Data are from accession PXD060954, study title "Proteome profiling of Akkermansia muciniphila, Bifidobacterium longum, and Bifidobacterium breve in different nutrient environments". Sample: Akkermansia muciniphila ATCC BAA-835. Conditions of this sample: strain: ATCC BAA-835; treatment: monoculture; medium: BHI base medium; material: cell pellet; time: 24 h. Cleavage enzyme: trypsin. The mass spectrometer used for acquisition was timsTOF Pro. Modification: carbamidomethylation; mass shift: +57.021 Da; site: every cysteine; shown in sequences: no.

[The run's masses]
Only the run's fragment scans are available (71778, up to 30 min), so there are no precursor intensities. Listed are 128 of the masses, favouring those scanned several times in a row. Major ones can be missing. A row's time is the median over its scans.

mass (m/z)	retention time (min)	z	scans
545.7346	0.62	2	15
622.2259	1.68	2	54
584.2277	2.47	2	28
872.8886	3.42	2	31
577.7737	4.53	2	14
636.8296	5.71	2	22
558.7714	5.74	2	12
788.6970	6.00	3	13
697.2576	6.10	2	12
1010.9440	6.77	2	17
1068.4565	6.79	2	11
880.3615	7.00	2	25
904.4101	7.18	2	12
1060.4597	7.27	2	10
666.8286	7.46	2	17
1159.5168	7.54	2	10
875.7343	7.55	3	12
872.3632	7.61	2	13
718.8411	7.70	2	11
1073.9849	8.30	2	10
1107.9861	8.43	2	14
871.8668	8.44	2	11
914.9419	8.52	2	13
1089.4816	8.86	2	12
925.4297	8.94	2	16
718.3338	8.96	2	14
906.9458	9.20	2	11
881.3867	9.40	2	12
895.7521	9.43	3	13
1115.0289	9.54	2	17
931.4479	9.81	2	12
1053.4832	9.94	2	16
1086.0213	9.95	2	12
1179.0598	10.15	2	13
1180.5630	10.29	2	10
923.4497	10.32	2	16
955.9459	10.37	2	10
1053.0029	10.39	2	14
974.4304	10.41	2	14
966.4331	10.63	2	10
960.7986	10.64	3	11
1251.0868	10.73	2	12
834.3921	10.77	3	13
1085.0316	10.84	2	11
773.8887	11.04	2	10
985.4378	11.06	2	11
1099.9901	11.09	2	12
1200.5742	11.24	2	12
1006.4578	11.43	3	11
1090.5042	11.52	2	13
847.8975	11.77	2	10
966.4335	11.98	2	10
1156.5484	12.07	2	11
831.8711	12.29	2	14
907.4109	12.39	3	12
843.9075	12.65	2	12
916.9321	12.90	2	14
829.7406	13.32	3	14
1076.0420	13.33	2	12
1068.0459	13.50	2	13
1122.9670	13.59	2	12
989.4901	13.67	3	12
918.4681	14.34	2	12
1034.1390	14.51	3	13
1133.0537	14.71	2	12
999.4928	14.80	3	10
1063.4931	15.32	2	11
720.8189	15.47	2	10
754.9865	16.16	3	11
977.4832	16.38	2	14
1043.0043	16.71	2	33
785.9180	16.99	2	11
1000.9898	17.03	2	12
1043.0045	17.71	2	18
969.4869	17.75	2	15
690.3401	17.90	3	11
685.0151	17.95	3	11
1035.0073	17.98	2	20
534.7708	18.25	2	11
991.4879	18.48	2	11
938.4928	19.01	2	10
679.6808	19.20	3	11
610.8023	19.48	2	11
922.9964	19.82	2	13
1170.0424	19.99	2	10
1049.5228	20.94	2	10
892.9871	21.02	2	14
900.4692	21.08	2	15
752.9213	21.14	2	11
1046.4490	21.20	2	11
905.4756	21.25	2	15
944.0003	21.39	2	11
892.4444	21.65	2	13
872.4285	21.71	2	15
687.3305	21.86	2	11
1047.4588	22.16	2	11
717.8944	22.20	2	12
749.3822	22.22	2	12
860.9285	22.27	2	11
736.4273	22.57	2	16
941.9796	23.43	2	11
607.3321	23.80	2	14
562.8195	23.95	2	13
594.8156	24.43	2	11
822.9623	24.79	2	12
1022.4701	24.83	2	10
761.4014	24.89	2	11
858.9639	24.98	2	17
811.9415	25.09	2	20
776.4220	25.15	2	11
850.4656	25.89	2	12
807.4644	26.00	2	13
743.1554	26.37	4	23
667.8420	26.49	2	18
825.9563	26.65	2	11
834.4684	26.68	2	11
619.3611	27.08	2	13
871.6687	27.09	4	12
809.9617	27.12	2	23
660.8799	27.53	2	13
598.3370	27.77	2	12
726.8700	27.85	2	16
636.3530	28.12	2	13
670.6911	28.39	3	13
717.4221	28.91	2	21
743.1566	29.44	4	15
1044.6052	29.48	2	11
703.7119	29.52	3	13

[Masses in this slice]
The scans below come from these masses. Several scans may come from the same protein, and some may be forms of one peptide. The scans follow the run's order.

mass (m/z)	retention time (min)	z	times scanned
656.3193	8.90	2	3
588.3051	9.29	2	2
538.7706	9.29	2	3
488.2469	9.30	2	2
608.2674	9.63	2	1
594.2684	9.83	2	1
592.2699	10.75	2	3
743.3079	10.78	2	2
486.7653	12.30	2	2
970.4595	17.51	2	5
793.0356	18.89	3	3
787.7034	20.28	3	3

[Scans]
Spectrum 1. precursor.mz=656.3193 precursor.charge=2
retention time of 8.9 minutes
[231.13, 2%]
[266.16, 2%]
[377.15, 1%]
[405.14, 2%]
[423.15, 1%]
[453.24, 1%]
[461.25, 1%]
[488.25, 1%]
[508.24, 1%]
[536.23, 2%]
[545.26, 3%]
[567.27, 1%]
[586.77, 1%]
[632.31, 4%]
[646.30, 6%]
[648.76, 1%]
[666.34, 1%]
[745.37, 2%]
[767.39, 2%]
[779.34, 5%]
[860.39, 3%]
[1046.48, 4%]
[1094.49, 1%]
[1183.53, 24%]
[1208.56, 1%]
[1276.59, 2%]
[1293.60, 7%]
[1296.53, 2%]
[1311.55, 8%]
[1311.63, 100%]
Peak annotations: 545.26 (y5), 646.30 (y6), 745.37 (y7), 860.39 (y8), 1046.48 (y9), 1183.53 (y10), 266.16 (b2), 567.27 (b4), 666.34 (b5), 767.39 (b6), 1094.49 (b9), 1311.63 (prec)
Putative peptide: KHWDVTPDDAK
Confidence: 99%

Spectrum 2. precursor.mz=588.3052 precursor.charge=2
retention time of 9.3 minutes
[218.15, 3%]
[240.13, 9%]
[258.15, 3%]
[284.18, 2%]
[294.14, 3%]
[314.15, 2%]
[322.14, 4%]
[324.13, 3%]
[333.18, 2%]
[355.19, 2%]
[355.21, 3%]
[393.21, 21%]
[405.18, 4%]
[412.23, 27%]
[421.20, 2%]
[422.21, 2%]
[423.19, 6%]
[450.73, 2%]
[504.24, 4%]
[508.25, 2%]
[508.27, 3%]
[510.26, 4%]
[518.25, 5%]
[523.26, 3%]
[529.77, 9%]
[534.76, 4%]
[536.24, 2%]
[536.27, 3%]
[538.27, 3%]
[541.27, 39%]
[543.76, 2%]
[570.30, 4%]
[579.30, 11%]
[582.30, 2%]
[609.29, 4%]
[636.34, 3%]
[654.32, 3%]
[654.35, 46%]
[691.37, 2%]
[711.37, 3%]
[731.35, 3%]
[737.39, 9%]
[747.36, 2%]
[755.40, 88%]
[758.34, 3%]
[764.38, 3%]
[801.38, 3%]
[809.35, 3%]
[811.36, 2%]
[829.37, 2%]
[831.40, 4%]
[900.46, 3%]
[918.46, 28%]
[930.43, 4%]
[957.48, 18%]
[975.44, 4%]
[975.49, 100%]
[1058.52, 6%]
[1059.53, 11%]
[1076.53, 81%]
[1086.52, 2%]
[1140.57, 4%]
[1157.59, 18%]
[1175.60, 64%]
Peak annotations: 218.15 (y2), 355.21 (y3), 412.23 (y4), 541.27 (y5), 654.35 (y6), 755.40 (y7), 918.46 (y8), 975.49 (y9), 1076.53 (y10), 258.15 (b3), 764.38 (b7), 523.26 (y5-H2O), 636.34 (y6-H2O), 737.39 (y7-H2O), 900.46 (y8-H2O), 450.73 (y8-H2O++), 957.48 (y9-H2O), 1058.52 (y10-H2O), 529.77 (y10-H2O++), 240.13 (b3-H2O), 504.24 (b5-H2O), 579.30 (prec-H2O++), 1175.60 (prec), 322.14 (internal-TGY), 324.13 (internal-EGH), 423.19 (internal-TGYT)
Putative peptide: VTGYTLEGHAK
Confidence: 99%

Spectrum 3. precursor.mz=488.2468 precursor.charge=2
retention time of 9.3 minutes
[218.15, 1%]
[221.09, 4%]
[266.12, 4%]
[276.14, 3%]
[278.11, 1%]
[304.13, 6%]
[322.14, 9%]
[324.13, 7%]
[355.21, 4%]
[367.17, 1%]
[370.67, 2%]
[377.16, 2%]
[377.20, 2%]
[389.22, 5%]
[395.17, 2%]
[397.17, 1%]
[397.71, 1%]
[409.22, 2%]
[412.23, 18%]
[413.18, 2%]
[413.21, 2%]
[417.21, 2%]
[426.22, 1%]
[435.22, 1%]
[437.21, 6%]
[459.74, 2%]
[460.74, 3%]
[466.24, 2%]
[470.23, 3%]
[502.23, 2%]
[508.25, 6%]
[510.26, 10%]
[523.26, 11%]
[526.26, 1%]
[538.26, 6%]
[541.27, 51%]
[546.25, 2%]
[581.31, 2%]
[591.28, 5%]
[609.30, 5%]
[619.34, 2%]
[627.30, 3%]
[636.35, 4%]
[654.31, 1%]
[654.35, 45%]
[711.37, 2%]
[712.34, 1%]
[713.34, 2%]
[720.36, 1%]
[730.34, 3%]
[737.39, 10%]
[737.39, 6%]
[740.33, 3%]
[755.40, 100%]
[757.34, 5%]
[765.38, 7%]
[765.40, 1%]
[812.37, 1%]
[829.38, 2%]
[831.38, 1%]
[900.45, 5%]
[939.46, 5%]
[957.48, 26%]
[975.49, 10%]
Compared with scan 2, the neutral mass is about 200.12 Da lighter. Shared peaks include scan 2's y2, y3, y4, y5, y6 and y7.
Peak annotations: 218.15 (y2), 355.21 (y3), 412.23 (y4), 541.27 (y5), 654.35 (y6), 755.40 (y7), 459.74 (y8++), 221.09 (b2), 322.14 (b3), 435.22 (b4), 829.38 (b8), 523.26 (y5-H2O), 636.35 (y6-H2O), 737.39 (y7-H2O), 900.45 (y8-H2O), 304.13 (b3-H2O), 417.21 (b4-H2O), 546.25 (b5-H2O), 740.33 (b7-H2O), 370.67 (b7-H2O++), 975.49 (prec), 266.12 (internal-GHA), 324.13 (internal-EGH), 395.17 (internal-EGHA), 437.21 (internal-LEGH)
Putative peptide: GYTLEGHAK
Confidence: 99%

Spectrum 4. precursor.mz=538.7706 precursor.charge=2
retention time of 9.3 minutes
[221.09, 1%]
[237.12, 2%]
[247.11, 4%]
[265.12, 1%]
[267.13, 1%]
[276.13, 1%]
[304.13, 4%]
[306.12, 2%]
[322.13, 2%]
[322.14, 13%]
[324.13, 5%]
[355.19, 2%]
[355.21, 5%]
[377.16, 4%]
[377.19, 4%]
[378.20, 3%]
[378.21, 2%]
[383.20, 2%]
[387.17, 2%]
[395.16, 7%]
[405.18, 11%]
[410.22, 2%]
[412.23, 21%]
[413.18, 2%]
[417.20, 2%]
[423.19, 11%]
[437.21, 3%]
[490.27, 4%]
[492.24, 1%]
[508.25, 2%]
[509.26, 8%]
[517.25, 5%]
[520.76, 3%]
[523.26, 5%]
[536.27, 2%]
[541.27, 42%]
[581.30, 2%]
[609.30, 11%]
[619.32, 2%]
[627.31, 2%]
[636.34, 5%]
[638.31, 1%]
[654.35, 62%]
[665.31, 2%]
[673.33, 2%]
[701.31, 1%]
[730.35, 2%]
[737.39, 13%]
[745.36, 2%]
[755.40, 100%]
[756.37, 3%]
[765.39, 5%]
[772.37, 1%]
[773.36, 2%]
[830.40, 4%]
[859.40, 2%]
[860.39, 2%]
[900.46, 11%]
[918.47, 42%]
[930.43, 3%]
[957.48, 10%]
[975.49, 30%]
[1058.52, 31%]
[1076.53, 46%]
Against scan 2, this peptide measures about 99.07 Da lighter. Recurring here: that scan's y3, y4, y5, y6, y7, y8 and y9. Moved by the same mass: that scan's b7 to 665.31 (b6 here).
Peak annotations: 355.21 (y3), 412.23 (y4), 541.27 (y5), 654.35 (y6), 755.40 (y7), 378.20 (y7++), 918.47 (y8), 975.49 (y9), 322.14 (b3), 423.19 (b4), 536.27 (b5), 665.31 (b6), 859.40 (b8), 930.43 (b9), 523.26 (y5-H2O), 636.34 (y6-H2O), 737.39 (y7-H2O), 900.46 (y8-H2O), 957.48 (y9-H2O), 304.13 (b3-H2O), 405.18 (b4-H2O), 1076.53 (prec), 221.09 (internal-GY), 306.12 (internal-EGH-H2O), 324.13 (internal-EGH), 395.16 (internal-EGHA), 860.39 (b8 13C)
Putative peptide: TGYTLEGHAK
Confidence: 99%

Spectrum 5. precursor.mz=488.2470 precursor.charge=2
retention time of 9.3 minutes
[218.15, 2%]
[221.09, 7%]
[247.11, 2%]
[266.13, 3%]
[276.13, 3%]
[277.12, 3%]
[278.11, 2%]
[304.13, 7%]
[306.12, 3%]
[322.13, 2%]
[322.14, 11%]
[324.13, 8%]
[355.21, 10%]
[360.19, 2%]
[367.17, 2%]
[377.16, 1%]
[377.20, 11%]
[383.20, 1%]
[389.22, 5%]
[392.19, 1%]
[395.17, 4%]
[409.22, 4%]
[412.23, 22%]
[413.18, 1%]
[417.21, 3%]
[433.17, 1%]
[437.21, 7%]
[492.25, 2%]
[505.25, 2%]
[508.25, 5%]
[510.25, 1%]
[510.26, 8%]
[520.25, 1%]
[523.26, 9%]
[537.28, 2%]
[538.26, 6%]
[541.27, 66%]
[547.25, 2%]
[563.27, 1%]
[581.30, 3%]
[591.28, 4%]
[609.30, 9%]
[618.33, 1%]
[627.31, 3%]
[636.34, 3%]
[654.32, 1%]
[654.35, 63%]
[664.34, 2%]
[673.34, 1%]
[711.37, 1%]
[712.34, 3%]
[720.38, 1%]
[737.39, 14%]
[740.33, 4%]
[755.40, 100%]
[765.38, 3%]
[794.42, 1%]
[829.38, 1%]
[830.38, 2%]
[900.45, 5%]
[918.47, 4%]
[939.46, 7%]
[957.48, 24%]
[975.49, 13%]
Same precursor as scan 3 and at about the same time. The peaks in common include that scan's b3, b8, y2, y3, y4, y5, y6 and y7.
Peak annotations: 218.15 (y2), 355.21 (y3), 412.23 (y4), 541.27 (y5), 654.35 (y6), 755.40 (y7), 918.47 (y8), 221.09 (b2), 322.14 (b3), 829.38 (b8), 523.26 (y5-H2O), 636.34 (y6-H2O), 737.39 (y7-H2O), 900.45 (y8-H2O), 304.13 (b3-H2O), 417.21 (b4-H2O), 740.33 (b7-H2O), 975.49 (prec), 266.13 (internal-GHA), 306.12 (internal-EGH-H2O), 324.13 (internal-EGH), 395.17 (internal-EGHA), 437.21 (internal-LEGH)
Putative peptide: GYTLEGHAK
Confidence: 99%

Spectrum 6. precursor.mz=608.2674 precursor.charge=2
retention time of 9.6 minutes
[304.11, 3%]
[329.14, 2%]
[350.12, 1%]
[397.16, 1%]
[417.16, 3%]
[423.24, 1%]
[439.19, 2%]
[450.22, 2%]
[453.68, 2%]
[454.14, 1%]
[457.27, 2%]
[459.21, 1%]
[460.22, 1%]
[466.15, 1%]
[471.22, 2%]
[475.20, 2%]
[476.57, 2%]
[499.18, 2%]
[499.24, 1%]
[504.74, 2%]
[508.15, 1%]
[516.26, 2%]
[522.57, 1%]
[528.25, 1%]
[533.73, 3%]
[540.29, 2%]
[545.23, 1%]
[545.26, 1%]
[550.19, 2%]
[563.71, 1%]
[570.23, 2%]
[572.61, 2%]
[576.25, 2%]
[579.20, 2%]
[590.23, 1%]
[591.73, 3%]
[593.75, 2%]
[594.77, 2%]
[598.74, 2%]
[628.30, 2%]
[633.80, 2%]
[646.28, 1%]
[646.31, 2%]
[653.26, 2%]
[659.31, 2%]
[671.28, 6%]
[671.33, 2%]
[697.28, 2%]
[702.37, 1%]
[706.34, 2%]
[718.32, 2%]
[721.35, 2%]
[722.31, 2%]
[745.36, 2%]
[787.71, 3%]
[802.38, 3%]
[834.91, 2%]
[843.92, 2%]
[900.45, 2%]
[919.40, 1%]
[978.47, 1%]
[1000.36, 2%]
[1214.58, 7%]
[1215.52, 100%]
Peak annotations: 545.26 (y5), 646.31 (y6), 570.23 (b4), 671.28 (b5), 628.30 (y6-H2O), 1215.52 (prec)
Putative peptide: HW(+31.99)DVTPDDAK
Confidence: 40%

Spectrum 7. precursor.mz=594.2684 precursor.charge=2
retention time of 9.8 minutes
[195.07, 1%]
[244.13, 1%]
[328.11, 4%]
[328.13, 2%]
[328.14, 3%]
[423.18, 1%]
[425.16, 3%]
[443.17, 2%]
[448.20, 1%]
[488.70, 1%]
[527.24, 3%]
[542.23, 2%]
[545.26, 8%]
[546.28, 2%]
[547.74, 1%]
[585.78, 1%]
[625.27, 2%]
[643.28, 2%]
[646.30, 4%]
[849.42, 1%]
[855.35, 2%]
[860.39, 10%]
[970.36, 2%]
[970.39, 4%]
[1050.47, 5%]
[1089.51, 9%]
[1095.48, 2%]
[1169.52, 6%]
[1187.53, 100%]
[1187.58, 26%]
Compared with scan 1, the neutral mass is about 124.10 Da lighter. The peaks in common include scan 1's y5, y6 and y8. Moved by the same mass: that scan's b4 to 443.17 (b3 here), b5 to 542.23 (b4 here), b6 to 643.28 (b5 here), b9 to 970.39 (b8 here).
Peak annotations: 448.20 (y4), 545.26 (y5), 646.30 (y6), 860.39 (y8), 1050.47 (y9), 328.14 (b2), 443.17 (b3), 542.23 (b4), 643.28 (b5), 855.35 (b7), 970.39 (b8), 527.24 (y5-H2O), 425.16 (b3-H2O), 625.27 (b5-H2O), 1187.53 (prec), 328.11 (internal-PDD)
Putative peptide: HW(+3.99)DVTPDDAK
Confidence: 90%

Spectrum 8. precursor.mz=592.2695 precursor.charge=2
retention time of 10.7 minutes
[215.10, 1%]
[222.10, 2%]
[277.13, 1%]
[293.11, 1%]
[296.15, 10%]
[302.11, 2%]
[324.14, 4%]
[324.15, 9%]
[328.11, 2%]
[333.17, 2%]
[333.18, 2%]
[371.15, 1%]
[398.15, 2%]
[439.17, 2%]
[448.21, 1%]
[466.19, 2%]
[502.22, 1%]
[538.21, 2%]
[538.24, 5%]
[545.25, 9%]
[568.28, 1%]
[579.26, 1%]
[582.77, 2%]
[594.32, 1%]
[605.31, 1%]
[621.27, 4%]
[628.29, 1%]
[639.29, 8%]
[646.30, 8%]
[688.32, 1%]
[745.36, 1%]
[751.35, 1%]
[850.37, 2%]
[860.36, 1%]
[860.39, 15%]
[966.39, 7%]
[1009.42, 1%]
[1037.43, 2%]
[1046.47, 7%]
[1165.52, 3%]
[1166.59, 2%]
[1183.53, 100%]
Against scan 7, this peptide measures about 4.00 Da lighter. Shared peaks include that scan's y4, y5, y6 and y8. Shifted by that mass: scan 7's b2 to 324.15, b3 to 439.17, b4 to 538.24, b5 to 639.29, b8 to 966.39.
Peak annotations: 333.18 (y3), 448.21 (y4), 545.25 (y5), 646.30 (y6), 745.36 (y7), 860.39 (y8), 1046.47 (y9), 324.15 (b2), 439.17 (b3), 538.24 (b4), 639.29 (b5), 966.39 (b8), 1037.43 (b9), 628.29 (y6-H2O), 621.27 (b5-H2O), 296.15 (a2), 1183.53 (prec), 328.11 (internal-PDD)
Putative peptide: HWDVTPDDAK
Confidence: 99%

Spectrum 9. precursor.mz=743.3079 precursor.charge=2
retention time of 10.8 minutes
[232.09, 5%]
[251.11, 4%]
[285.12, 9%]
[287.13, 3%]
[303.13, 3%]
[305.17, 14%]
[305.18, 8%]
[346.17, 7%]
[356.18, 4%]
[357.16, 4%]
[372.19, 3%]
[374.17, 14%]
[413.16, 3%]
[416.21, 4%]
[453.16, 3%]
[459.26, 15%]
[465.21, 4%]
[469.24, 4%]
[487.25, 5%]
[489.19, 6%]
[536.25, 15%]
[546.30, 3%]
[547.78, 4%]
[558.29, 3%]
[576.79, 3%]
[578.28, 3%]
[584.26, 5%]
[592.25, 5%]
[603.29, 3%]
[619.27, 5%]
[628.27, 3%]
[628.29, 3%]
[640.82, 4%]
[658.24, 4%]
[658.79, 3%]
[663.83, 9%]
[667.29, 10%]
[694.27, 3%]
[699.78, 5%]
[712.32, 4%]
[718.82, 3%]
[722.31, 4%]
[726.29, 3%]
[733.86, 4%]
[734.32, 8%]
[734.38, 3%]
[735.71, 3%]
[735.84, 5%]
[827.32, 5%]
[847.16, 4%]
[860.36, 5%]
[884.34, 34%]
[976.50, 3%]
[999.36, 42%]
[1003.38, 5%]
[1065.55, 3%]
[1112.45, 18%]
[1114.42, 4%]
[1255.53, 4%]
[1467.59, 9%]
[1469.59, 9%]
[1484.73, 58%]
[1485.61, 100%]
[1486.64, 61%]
Peak annotations: 305.18 (y3), 465.21 (y4), 536.25 (y5), 667.29 (y6), 827.32 (y7), 884.34 (y8), 999.36 (y9), 1112.45 (y10), 592.25 (y11++), 699.78 (y14++), 232.09 (b3), 303.13 (b4), 374.17 (b5), 487.25 (b6), 285.12 (b4-H2O), 469.24 (b6-H2O), 584.26 (b7-H2O), 1003.38 (b11-H2O), 346.17 (a5), 1485.61 (prec), 287.13 (internal-GSAA)
Putative peptide: SGSAALDGCMACTGK
Confidence: 99%

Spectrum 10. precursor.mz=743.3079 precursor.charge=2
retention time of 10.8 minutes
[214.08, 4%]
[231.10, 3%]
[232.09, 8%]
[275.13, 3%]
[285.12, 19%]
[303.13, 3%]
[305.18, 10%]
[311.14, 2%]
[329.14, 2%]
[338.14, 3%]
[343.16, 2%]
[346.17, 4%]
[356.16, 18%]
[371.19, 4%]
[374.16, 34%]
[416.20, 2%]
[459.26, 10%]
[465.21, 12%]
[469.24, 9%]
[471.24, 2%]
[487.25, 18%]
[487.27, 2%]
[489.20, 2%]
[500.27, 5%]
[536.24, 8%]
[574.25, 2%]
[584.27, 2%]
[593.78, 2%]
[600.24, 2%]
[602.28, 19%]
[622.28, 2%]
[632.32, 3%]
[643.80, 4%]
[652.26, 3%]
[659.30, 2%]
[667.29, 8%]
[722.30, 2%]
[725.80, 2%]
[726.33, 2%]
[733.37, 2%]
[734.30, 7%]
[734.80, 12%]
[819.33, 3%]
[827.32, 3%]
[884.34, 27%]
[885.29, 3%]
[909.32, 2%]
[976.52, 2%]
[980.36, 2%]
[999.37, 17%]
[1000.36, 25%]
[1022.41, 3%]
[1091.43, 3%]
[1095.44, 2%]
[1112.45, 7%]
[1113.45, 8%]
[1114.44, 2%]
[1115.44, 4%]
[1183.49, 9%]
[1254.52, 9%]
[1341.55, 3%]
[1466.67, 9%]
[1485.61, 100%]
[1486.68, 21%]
Same precursor as scan 9 and at about the same time. The peaks in common include that scan's y3, y4, y5, y6, y7, y8, y9 and y10.
Peak annotations: 305.18 (y3), 465.21 (y4), 536.24 (y5), 667.29 (y6), 827.32 (y7), 884.34 (y8), 999.37 (y9), 1112.45 (y10), 1183.49 (y11), 1254.52 (y12), 1341.55 (y13), 232.09 (b3), 303.13 (b4), 374.16 (b5), 487.25 (b6), 602.28 (b7), 659.30 (b8), 819.33 (b9), 1095.44 (y10-NH3), 214.08 (b3-H2O), 285.12 (b4-H2O), 356.16 (b5-H2O), 469.24 (b6-H2O), 584.27 (b7-H2O), 275.13 (a4), 346.17 (a5), 459.26 (a6), 734.30 (prec-H2O++), 734.80 (prec-NH3++), 1485.61 (prec), 371.19 (internal-AALD), 1113.45 (y10 13C)
Putative peptide: SGSAALDGCMACTGK
Confidence: 99%

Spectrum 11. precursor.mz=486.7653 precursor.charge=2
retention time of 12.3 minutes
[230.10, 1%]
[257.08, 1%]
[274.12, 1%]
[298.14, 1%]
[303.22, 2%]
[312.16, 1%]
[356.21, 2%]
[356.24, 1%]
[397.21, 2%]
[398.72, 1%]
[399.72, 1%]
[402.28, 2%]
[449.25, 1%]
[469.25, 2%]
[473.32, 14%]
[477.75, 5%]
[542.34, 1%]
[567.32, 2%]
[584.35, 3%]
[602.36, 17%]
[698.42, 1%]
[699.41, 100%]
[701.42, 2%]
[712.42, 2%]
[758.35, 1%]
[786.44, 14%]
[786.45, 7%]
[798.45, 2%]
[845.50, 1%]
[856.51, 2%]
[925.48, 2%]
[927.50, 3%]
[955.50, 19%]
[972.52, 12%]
Peak annotations: 303.22 (y2), 402.28 (y3), 473.32 (y4), 602.36 (y5), 699.41 (y6), 786.45 (y7), 274.12 (b2), 399.72 (b7++), 584.35 (y5-H2O), 972.52 (prec), 298.14 (internal-PEA), 397.21 (internal-PEAV)
Putative peptide: WSPEAVKR
Confidence: 99%

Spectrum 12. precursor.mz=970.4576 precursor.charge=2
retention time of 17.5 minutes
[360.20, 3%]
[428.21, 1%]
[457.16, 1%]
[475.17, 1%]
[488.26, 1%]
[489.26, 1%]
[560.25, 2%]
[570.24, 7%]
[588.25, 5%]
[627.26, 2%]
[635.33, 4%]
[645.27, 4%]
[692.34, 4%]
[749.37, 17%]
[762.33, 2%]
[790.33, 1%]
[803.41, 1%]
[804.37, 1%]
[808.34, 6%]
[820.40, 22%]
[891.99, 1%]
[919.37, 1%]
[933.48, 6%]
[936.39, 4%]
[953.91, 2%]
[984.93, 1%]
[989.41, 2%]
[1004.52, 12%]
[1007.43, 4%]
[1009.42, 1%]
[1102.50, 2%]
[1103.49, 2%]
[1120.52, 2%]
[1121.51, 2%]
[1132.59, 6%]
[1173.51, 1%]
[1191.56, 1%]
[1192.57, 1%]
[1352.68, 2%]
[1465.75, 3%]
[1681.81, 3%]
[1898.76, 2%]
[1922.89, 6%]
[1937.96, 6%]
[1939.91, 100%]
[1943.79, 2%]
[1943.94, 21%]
Peak annotations: 360.20 (y3), 488.26 (y4), 635.33 (y5), 692.34 (y6), 749.37 (y7), 820.40 (y8), 933.48 (y9), 1004.52 (y10), 1132.59 (y11), 1352.68 (y13), 1465.75 (y14), 1681.81 (y16), 475.17 (b4), 588.25 (b5), 645.27 (b6), 808.34 (b7), 936.39 (b8), 1007.43 (b9), 1120.52 (b10), 1191.56 (b11), 457.16 (b4-H2O), 570.24 (b5-H2O), 627.26 (b6-H2O), 790.33 (b7-H2O), 919.37 (b8-NH3), 989.41 (b9-H2O), 1102.50 (b10-H2O), 1103.49 (b10-NH3), 560.25 (a5), 1939.91 (prec), 1121.51 (b10 13C), 1192.57 (b11 13C)
Putative peptide: EEESLGYQAIAGGFQGQR
Confidence: 99%

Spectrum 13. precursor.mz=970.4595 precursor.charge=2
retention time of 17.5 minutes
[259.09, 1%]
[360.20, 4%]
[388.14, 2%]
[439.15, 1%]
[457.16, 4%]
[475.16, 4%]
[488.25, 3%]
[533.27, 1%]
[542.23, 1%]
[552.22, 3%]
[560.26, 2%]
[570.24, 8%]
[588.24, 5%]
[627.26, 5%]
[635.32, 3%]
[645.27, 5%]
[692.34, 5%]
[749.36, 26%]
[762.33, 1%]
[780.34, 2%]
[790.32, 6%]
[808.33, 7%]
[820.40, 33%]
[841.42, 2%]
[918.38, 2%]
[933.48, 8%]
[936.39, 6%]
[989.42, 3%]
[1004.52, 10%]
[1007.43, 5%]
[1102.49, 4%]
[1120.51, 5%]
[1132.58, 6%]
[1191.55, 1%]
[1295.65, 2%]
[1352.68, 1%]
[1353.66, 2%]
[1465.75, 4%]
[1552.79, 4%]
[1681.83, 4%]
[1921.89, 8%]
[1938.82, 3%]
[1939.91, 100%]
The same precursor as scan 12 and at about the same time. The peaks in common include that scan's y7, y8, y9, y10, y11, y13, y14 and y16.
Peak annotations: 360.20 (y3), 488.25 (y4), 635.32 (y5), 692.34 (y6), 749.36 (y7), 820.40 (y8), 933.48 (y9), 1004.52 (y10), 1132.58 (y11), 1295.65 (y12), 1352.68 (y13), 1465.75 (y14), 1552.79 (y15), 1681.83 (y16), 841.42 (y16++), 259.09 (b2), 388.14 (b3), 475.16 (b4), 588.24 (b5), 645.27 (b6), 808.33 (b7), 936.39 (b8), 1007.43 (b9), 1120.51 (b10), 1191.55 (b11), 457.16 (b4-H2O), 570.24 (b5-H2O), 627.26 (b6-H2O), 790.32 (b7-H2O), 918.38 (b8-H2O), 989.42 (b9-H2O), 1102.49 (b10-H2O), 560.26 (a5), 780.34 (a7), 1939.91 (prec)
Putative peptide: EEESLGYQAIAGGFQGQR
Confidence: 99%

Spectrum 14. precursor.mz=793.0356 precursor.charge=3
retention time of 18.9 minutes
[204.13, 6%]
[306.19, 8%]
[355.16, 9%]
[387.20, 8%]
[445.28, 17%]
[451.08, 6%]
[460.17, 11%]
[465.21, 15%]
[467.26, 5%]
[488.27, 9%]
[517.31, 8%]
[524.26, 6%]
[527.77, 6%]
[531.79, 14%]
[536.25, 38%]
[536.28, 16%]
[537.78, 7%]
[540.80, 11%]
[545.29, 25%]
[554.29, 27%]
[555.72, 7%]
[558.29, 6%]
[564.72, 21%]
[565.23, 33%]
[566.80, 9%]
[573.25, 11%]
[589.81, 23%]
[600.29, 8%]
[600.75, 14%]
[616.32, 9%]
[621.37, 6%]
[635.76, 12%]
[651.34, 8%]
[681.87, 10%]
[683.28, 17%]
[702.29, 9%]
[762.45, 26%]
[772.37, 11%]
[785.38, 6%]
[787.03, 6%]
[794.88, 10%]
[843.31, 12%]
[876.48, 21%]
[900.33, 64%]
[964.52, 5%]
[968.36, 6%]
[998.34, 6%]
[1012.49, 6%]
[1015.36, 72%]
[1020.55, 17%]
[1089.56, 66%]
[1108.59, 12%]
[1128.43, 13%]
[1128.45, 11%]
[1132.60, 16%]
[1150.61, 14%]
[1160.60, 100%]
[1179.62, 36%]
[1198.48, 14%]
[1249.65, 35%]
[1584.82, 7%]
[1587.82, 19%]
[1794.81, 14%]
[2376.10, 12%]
Peak annotations: 204.13 (y2), 465.21 (y4), 536.25 (y5), 683.28 (y6), 843.31 (y7), 900.33 (y8), 1015.36 (y9), 1128.45 (y10), 564.72 (y10++), 635.76 (y12++), 536.28 (b5), 762.45 (b7), 876.48 (b8), 1020.55 (b10), 554.29 (b11++), 589.81 (b12++), 1249.65 (b13), 681.87 (b14++), 998.34 (y9-NH3), 555.72 (y10-H2O++), 1089.56 (b11-H2O), 545.29 (b11-H2O++), 1160.60 (b12-H2O), 616.32 (b13-H2O++), 787.03 (prec-H2O+++)
Putative peptide: DGIIHLINSGSAALDGCM(+15.99)ACTGK
Confidence: 99%

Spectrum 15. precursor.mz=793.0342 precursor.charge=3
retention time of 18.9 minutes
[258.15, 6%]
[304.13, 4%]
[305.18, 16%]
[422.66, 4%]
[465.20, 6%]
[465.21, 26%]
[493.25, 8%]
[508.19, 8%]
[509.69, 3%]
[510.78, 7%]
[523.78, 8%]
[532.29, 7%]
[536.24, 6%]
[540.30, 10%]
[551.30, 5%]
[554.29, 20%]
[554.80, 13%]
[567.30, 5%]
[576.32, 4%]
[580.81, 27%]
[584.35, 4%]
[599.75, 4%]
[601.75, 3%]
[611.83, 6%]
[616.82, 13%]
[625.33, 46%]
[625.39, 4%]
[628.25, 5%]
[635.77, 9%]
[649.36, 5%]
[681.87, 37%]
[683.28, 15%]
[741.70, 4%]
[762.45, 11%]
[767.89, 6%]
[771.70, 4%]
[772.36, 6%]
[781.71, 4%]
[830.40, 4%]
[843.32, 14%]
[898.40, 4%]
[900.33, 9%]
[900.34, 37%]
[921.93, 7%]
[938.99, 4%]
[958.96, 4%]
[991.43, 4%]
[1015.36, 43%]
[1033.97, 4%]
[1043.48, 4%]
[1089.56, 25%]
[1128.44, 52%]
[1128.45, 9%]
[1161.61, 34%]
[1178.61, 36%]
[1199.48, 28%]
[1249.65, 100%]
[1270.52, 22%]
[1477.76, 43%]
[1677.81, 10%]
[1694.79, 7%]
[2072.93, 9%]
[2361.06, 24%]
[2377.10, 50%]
Same precursor as scan 14 and at about the same time. Shared peaks include that scan's y4, y5, y6, y7, y8, y9, y10 and y12++.
Peak annotations: 305.18 (y3), 465.21 (y4), 536.24 (y5), 683.28 (y6), 843.32 (y7), 900.34 (y8), 1015.36 (y9), 508.19 (y9++), 1128.45 (y10), 1199.48 (y11), 1270.52 (y12), 635.77 (y12++), 649.36 (b6), 762.45 (b7), 510.78 (b10++), 554.29 (b11++), 1178.61 (b12), 1249.65 (b13), 625.33 (b13++), 681.87 (b14++), 1477.76 (b15), 767.89 (b16++), 1694.79 (b17), 2072.93 (b20), 1089.56 (b11-H2O), 580.81 (b12-H2O++), 616.82 (b13-NH3++), 1677.81 (b17-NH3), 771.70 (prec-CH4SO+++), 2377.10 (prec)
Putative peptide: DGIIHLINSGSAALDGCM(+15.99)ACTGK
Confidence: 99%

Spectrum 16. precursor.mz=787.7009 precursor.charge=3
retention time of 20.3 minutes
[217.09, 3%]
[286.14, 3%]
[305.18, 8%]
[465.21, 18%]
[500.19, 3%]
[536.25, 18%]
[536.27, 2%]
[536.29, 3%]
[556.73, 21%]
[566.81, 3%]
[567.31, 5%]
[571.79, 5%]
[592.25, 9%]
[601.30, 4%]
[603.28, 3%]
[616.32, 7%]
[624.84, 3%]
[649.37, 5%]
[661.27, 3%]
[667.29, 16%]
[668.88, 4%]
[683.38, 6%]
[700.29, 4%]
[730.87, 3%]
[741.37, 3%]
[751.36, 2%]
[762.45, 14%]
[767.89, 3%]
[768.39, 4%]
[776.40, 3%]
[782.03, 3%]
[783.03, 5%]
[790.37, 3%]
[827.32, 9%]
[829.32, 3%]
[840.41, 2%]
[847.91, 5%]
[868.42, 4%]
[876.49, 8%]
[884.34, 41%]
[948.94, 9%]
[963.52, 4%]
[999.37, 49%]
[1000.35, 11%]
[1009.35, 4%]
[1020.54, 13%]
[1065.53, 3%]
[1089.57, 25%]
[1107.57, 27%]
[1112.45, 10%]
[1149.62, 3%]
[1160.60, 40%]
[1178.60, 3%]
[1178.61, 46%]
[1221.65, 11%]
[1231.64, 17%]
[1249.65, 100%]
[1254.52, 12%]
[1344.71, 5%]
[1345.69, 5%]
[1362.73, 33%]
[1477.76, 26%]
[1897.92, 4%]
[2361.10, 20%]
Against scan 15, this peptide measures about 16.00 Da lighter. Shared peaks include scan 15's b7, b12, b13, b15, b16++, y3, y4 and y5. Shifted by that mass, divided by the ion's charge: that scan's y6 to 667.29, y7 to 827.32, y8 to 884.34, y9 to 999.37, y9++ to 500.19.
Peak annotations: 305.18 (y3), 465.21 (y4), 536.25 (y5), 667.29 (y6), 827.32 (y7), 884.34 (y8), 999.37 (y9), 500.19 (y9++), 1112.45 (y10), 556.73 (y10++), 592.25 (y11++), 1254.52 (y12), 286.14 (b3), 649.37 (b6), 762.45 (b7), 876.49 (b8), 963.52 (b9), 1020.54 (b10), 1107.57 (b11), 1178.61 (b12), 1249.65 (b13), 1362.73 (b14), 1477.76 (b15), 767.89 (b16++), 847.91 (b17++), 948.94 (b19++), 1089.57 (b11-H2O), 1160.60 (b12-H2O), 1231.64 (b13-H2O), 616.32 (b13-H2O++), 1344.71 (b14-H2O), 1345.69 (b14-NH3), 730.87 (b15-NH3++), 1221.65 (a13), 782.03 (prec-NH3+++), 2361.10 (prec), 768.39 (b16++ 13C)
Putative peptide: DGIIHLINSGSAALDGCMACTGK
Confidence: 99%

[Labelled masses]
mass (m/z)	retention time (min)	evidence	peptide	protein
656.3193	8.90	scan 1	KHWDVTPDDAK	fucI
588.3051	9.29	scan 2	VTGYTLEGHAK	fucI
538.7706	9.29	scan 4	TGYTLEGHAK	fucI
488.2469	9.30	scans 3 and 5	GYTLEGHAK	fucI
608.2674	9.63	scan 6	HW(+31.99)DVTPDDAK (only a guess)	fucI, if the peptide is right
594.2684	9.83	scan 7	HW(+3.99)DVTPDDAK	fucI
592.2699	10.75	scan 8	HWDVTPDDAK	fucI
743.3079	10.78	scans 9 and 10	SGSAALDGCMACTGK	fucI
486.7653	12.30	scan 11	WSPEAVKR	fucI
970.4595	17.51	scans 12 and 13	EEESLGYQAIAGGFQGQR	fucI
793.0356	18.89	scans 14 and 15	DGIIHLINSGSAALDGCM(+15.99)ACTGK	fucI
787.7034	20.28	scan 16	DGIIHLINSGSAALDGCMACTGK	fucI

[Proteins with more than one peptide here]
- Scans 1, 2, 3, 4, 5, 7, 8, 9, 10, 11, 12, 13, 14, 15 and 16: 9 peptides of L-fucose isomerase (fucI, B2UN39). These scans cover residues 285-302, 365-406 and 414-424 of its 592 residues. Scan 6 may belong here too.